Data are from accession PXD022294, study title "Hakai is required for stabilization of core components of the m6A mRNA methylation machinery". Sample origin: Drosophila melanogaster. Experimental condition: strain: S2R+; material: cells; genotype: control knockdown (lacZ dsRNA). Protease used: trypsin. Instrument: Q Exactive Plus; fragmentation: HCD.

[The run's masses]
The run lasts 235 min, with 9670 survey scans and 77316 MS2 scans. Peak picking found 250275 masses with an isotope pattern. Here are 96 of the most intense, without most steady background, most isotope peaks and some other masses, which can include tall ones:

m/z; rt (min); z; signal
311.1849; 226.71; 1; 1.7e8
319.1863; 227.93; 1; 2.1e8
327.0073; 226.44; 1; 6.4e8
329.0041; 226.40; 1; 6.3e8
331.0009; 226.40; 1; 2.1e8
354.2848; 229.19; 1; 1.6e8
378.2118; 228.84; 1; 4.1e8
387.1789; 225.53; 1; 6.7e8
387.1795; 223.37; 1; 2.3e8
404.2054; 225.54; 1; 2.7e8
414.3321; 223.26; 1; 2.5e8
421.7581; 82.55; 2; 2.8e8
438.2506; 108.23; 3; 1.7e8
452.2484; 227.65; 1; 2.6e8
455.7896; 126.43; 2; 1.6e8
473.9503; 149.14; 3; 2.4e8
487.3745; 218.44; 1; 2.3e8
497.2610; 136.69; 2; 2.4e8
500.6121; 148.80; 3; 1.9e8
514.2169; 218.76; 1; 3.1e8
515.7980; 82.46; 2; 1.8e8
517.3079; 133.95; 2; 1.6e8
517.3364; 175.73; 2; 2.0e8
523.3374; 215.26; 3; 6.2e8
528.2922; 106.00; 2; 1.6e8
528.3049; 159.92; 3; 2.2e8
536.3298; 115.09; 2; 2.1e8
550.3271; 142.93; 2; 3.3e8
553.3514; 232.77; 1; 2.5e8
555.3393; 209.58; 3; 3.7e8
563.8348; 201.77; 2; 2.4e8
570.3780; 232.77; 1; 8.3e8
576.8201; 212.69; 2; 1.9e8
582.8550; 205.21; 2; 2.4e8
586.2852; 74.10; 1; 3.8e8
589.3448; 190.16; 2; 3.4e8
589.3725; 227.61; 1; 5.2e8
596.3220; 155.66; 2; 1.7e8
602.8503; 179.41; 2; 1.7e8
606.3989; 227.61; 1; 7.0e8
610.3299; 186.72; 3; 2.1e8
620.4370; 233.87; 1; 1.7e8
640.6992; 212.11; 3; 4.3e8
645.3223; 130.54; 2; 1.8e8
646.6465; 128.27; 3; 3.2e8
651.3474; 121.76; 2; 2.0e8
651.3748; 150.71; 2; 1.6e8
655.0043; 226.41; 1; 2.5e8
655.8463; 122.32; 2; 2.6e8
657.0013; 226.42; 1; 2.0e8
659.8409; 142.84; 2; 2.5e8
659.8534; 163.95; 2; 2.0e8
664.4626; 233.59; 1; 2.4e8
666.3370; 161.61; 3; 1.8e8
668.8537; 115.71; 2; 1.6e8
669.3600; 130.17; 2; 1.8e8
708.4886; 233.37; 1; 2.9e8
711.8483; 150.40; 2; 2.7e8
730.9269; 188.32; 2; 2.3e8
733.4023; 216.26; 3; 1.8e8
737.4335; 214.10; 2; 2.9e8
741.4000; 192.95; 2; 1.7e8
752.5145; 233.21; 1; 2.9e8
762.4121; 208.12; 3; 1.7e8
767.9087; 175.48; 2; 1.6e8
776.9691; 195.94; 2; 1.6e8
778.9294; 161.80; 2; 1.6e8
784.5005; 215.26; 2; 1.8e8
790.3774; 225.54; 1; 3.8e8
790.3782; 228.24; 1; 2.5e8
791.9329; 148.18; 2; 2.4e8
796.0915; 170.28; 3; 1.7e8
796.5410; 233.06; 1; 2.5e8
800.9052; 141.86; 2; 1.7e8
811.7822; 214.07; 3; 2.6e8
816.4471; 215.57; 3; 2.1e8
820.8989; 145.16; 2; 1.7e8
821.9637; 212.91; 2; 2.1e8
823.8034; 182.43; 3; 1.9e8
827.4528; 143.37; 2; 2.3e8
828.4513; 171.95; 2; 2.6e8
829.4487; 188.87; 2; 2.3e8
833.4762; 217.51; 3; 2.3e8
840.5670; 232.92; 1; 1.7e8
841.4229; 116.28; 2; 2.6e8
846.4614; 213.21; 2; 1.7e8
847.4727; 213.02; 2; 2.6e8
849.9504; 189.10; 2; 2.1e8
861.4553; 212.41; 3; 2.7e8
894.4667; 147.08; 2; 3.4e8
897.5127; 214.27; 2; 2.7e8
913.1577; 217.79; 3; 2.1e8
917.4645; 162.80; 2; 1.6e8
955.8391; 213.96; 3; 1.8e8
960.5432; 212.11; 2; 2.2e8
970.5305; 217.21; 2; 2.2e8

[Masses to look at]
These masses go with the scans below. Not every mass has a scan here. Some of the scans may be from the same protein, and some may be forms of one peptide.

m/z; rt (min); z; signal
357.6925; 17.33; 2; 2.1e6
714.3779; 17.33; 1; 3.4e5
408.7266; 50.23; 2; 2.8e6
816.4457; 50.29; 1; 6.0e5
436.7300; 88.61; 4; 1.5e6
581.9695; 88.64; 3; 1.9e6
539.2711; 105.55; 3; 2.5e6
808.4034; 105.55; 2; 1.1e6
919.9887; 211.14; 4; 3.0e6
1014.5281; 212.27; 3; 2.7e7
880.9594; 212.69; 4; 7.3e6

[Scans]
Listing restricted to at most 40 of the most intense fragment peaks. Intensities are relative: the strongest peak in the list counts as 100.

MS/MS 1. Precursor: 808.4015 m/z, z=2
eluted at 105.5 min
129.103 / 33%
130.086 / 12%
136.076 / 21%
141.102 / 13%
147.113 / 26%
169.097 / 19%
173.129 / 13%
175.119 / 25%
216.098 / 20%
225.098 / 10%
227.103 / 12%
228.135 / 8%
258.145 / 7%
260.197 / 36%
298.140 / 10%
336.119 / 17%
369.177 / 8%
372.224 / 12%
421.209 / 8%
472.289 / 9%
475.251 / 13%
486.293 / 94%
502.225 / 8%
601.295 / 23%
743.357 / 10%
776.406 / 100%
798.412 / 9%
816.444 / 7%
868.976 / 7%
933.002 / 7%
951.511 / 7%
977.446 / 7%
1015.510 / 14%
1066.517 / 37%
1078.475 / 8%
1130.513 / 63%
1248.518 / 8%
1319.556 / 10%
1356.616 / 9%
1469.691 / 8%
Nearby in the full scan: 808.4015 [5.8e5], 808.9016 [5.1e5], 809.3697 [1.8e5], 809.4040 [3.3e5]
Fragment annotation: 129.103: y1-H2O+ | 130.086: y1-NH3+ | 147.113: y1+ | 260.197: y2+ | 486.293: y4+ | 502.225: b4+ | 601.295: b5+ | 776.406: precursor-CH4SO++ | 951.511: y9-CH4SO+ | 1015.510: y9+ | 1066.517: b10-CH4SO+ | 1130.513: b10+ | 1356.616: b12+ | 1469.691: b13+
Candidates, best first:
  TRDEVPM(ox)LGDPELK (prob. 90%)

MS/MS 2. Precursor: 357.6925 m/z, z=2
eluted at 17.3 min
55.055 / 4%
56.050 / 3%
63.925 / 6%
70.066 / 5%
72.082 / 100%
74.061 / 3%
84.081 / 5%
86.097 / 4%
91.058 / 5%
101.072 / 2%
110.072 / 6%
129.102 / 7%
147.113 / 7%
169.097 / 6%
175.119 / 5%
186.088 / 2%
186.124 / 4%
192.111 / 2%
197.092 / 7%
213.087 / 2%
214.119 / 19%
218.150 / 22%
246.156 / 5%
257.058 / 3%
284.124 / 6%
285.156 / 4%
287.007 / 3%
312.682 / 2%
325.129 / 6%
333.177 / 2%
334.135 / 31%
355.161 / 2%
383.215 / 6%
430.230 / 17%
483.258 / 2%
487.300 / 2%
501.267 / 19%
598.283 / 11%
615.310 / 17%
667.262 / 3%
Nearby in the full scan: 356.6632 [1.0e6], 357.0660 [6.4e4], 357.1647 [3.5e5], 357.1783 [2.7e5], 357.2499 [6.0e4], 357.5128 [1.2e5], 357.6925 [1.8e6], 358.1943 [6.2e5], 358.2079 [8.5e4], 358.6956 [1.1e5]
Fragment annotation: 70.066: Imm-P | 72.082: Imm-V | 84.081: Imm-K-NH3 | 129.102: y1-H2O+ | 147.113: y1+ | 169.097: AP internal | 186.088: NA internal | 186.124: a2+ | 197.092: b2-NH3+ | 213.087: PD internal | 214.119: b2+ | 218.150: y2+ | 284.124: APD internal | 285.156: b3+ | 333.177: y3+ | 355.161: APDA internal | 430.230: y4+ | 483.258: y5-H2O+ | 501.267: y5+ | 598.283: y6-NH3+ | 615.310: y6+
Candidates, best first:
  VNAPDAK (prob. 99%)

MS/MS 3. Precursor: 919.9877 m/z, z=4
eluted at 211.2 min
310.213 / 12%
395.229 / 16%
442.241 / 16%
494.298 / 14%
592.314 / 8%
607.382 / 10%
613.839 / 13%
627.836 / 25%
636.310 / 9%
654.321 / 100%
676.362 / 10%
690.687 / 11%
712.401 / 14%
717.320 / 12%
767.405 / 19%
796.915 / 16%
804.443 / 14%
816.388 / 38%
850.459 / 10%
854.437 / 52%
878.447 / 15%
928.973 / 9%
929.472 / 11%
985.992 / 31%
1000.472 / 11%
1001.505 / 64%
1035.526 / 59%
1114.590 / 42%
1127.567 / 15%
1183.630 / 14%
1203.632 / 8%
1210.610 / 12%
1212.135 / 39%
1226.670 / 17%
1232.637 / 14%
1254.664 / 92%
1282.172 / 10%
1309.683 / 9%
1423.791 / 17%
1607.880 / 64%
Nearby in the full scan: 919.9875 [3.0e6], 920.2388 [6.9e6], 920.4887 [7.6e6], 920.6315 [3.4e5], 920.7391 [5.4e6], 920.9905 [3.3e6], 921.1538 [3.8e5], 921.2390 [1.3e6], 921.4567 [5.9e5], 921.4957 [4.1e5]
Fragment annotation: 310.213: PIV internal | 395.229: PSPI internal | 442.241: y4+ | 494.298: PSPIV internal | 592.314: b10++ | 607.382: PSPIVL internal | 627.836: b11++ | 636.310: y6-H2O+ | 654.321: y6+ | 676.362: b12++ | 690.687: b19+++ | 712.401: y13++ | 767.405: y7+ | 796.915: b15++ | 804.443: y15++ | 850.459: b7+ | 854.437: y8+ | 878.447: b16++ | 928.973: b17++ | 929.472: b17++ 13C | 985.992: b18++ | 1001.505: y9+ | 1035.526: b19++ | 1114.590: y10+ | 1127.567: b21++ | 1183.630: b10+ | 1203.632: y23-NH3++ | 1212.135: y23++ | 1226.670: a11+ | 1232.637: b23++ | 1254.664: b11+ | 1282.172: b24++ | 1423.791: y13+ | 1607.880: y15+
Candidates, best first:
  RGFFKVDVAYAPPSGYTNVPSPIVLFSIPDGHTK (prob. 99%)

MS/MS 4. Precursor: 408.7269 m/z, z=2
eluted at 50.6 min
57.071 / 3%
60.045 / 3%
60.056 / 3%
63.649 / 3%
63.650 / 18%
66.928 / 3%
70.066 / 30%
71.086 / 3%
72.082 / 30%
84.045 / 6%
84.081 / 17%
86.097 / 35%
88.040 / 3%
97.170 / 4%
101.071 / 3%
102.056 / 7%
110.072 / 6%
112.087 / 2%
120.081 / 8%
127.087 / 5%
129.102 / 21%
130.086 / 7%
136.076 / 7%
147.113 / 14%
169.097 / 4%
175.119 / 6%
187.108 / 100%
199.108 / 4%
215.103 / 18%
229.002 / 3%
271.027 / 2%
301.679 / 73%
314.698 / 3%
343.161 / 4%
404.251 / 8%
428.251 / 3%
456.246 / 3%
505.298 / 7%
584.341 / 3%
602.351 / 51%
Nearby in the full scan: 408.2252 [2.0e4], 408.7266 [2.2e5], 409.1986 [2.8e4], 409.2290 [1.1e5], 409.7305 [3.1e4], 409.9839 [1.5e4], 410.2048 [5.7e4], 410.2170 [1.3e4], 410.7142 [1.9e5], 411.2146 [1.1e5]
Fragment annotation: 60.045: Imm-S | 70.066: Imm-P | 72.082: Imm-V | 84.081: Imm-K-NH3 | 86.097: Imm-L/I | 88.040: a1+ | 129.102: y1-H2O+ | 130.086: y1-NH3+ | 147.113: y1+ | 187.108: a2+ | 199.108: PT internal | 215.103: b2+ | 301.679: y6++ | 343.161: PTSG internal | 404.251: y4+ | 456.246: PTSGL internal | 505.298: y5+ | 584.341: y6-H2O+ | 602.351: y6+
Candidates, best first:
  DVPTSGLK (prob. 95%)

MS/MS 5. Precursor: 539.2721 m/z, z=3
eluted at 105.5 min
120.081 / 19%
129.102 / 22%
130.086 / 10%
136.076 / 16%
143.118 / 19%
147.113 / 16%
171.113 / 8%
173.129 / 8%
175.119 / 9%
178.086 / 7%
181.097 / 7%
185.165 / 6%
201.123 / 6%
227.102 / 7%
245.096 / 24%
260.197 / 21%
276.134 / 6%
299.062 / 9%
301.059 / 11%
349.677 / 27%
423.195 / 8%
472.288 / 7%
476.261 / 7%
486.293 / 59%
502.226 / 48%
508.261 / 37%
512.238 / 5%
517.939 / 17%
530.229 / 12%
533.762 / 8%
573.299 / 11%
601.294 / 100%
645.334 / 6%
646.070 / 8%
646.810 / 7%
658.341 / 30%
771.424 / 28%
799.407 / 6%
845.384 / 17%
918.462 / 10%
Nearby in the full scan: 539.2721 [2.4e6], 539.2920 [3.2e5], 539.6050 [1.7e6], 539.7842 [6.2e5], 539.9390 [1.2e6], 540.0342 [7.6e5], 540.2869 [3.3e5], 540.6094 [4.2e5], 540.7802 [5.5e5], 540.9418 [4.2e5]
Same neutral mass as scan 1, at another charge and at about the same time. Recurring here: that scan's b4+, b5+, y1+, y2+ and y4+.
Fragment annotation: 129.102: y1-H2O+ | 130.086: y1-NH3+ | 143.118: LG-CO internal | 147.113: y1+ | 171.113: LG internal | 227.102: PE internal | 245.096: PM(ox) internal | 260.197: y2+ | 349.677: b6++ | 423.195: b7++ | 476.261: y9-CH4SO++ | 486.293: y4+ | 502.226: b4+ | 508.261: y9++ | 517.939: precursor-CH4SO+++ | 530.229: PM(ox)LGD internal | 573.299: a5+ | 601.294: b5+ | 658.341: y6+ | 771.424: y7+ | 845.384: b7+ | 918.462: y8+
Candidates, best first:
  TRDEVPM(ox)LGDPELK (prob. 99%)

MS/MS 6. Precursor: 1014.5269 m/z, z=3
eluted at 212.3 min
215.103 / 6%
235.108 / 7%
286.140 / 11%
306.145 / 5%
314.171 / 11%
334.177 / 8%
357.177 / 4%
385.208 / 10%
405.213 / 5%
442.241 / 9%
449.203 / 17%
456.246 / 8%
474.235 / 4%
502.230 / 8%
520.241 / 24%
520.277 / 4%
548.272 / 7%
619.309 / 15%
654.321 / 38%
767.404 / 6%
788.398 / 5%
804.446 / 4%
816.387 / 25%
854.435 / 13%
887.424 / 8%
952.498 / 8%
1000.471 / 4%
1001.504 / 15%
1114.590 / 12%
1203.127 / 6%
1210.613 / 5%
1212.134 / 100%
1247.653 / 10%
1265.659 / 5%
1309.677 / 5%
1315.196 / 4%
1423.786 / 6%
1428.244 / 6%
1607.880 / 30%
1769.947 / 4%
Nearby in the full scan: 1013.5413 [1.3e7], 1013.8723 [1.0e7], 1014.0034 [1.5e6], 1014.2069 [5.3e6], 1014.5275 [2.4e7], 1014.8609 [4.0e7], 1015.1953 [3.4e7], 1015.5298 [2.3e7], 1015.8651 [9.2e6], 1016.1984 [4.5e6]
Relative to scan 3, the neutral mass is about 635.36 Da lighter. Shared peaks include scan 3's y7+, y8+, y9+, y10+, y13+, y15+, y15++ and y23++. Shifted by that mass: scan 3's b7+ to 215.103 (b2+ here), b10+ to 548.272 (b5+ here), b11+ to 619.309 (b6+ here).
Fragment annotation: 215.103: b2+ | 235.108: AY internal | 286.140: DVA internal | 306.145: AYA internal | 314.171: b3+ | 334.177: VAY internal | 385.208: b4+ | 405.213: VAYA internal | 442.241: y4+ | 449.203: DVAY internal | 502.230: PPSGY internal | 520.277: a5+ | 548.272: b5+ | 619.309: b6+ | 654.321: y6+ | 767.404: y7+ | 804.446: y15++ | 854.435: y8+ | 1001.504: y9+ | 1114.590: y10+ | 1203.127: y23-H2O++ | 1212.134: y23++ | 1247.653: y24++ | 1423.786: y13+ | 1607.880: y15+
Candidates, best first:
  VDVAYAPPSGYTNVPSPIVLFSIPDGHTK (prob. 90%)

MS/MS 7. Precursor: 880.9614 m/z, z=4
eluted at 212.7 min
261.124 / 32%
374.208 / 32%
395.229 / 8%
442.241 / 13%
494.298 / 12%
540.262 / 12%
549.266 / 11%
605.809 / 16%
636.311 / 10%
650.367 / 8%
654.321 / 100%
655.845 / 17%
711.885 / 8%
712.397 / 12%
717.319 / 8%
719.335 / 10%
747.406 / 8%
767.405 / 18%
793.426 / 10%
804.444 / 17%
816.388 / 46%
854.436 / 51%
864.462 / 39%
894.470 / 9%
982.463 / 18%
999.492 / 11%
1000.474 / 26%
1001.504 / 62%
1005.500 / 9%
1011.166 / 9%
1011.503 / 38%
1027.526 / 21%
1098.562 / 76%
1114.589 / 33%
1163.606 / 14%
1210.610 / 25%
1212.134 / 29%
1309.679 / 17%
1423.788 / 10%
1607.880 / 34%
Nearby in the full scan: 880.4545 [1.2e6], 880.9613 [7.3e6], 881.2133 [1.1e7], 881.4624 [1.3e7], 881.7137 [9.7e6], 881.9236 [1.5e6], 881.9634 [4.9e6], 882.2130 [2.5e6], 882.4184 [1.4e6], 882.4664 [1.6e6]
Compared with scan 3, the neutral mass is about 156.11 Da lighter. Shared peaks include that scan's y8+, y9+, y10+, y13+, y13++, y15+, y15++ and y23++. Moved by the same mass: scan 3's b10+ to 1027.526 (b9+ here), b11+ to 1098.562 (b10+ here).
Fragment annotation: 395.229: PSPI internal | 442.241: y4+ | 494.298: PSPIV internal | 636.311: y6-H2O+ | 654.321: y6+ | 712.397: y13++ | 747.406: y14-NH3++ | 767.405: y7+ | 793.426: b7+ | 804.444: y15++ | 854.436: y8+ | 864.462: b8+ | 1001.504: y9+ | 1027.526: b9+ | 1098.562: b10+ | 1114.589: y10+ | 1163.606: y22++ | 1212.134: y23++ | 1423.788: y13+ | 1607.880: y15+
Candidates, best first:
  GFFKVDVAYAPPSGYTNVPSPIVLFSIPDGHTK (prob. 90%)

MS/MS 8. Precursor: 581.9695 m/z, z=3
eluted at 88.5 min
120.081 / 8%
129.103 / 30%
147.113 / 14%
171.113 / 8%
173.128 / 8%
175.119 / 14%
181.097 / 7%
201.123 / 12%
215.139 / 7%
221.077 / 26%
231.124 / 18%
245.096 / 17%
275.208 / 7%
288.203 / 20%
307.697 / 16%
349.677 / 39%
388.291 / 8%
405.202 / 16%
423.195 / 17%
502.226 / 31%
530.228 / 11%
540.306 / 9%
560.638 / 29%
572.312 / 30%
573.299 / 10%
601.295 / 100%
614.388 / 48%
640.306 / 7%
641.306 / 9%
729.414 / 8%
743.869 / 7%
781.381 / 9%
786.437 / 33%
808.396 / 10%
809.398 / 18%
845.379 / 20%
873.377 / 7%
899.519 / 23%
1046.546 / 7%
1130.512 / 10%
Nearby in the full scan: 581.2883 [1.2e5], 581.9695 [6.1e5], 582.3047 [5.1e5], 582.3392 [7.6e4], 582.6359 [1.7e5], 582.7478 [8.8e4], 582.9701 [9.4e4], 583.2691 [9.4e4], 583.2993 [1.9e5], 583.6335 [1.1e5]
Relative to scan 5, this peptide measures about 128.09 Da heavier. The peaks in common include scan 5's b4+, b5+, b6++, b7+, b7++ and y1+. Moved by the same mass: scan 5's y2+ to 388.291 (y3+ here), y4+ to 614.388 (y5+ here), y6+ to 786.437 (y7+ here), y7+ to 899.519 (y8+ here), y8+ to 1046.546 (y9+ here).
Fragment annotation: 129.103: y1-H2O+ | 147.113: y1+ | 171.113: LG internal | 245.096: PM(ox) internal | 275.208: y2+ | 307.697: y5++ | 349.677: b6++ | 388.291: y3+ | 423.195: b7++ | 502.226: b4+ | 530.228: PM(ox)LGD internal | 540.306: y10-CH4SO++ | 560.638: precursor-CH4SO+++ | 572.312: y10++ | 573.299: a5+ | 601.295: b5+ | 614.388: y5+ | 729.414: y6+ | 781.381: b7-CH4SO+ | 786.437: y7+ | 845.379: b7+ | 899.519: y8+ | 1046.546: y9+ | 1130.512: b10+
Candidates, best first:
  TRDEVPM(ox)LGDPELKK (prob. 99%)

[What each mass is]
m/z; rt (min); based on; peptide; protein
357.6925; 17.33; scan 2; VNAPDAK; GluProRS
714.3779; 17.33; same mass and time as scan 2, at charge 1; VNAPDAK; GluProRS
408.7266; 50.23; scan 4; DVPTSGLK; GluProRS
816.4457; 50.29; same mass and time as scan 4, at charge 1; DVPTSGLK; GluProRS
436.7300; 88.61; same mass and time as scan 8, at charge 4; TRDEVPM(ox)LGDPELKK; GluProRS
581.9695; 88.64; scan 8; TRDEVPM(ox)LGDPELKK; GluProRS
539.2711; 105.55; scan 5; TRDEVPM(ox)LGDPELK; GluProRS
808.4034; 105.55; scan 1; TRDEVPM(ox)LGDPELK; GluProRS
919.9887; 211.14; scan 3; RGFFKVDVAYAPPSGYTNVPSPIVLFSIPDGHTK; GluProRS
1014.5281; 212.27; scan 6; VDVAYAPPSGYTNVPSPIVLFSIPDGHTK; GluProRS
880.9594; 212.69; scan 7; GFFKVDVAYAPPSGYTNVPSPIVLFSIPDGHTK; GluProRS

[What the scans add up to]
- Scans 1, 2, 3, 4, 5, 6, 7 and 8: 7 peptides of Bifunctional glutamate/proline--tRNA ligase (GluProRS, P28668). These scans cover residues 656-670 and 682-730 of its 1714 residues.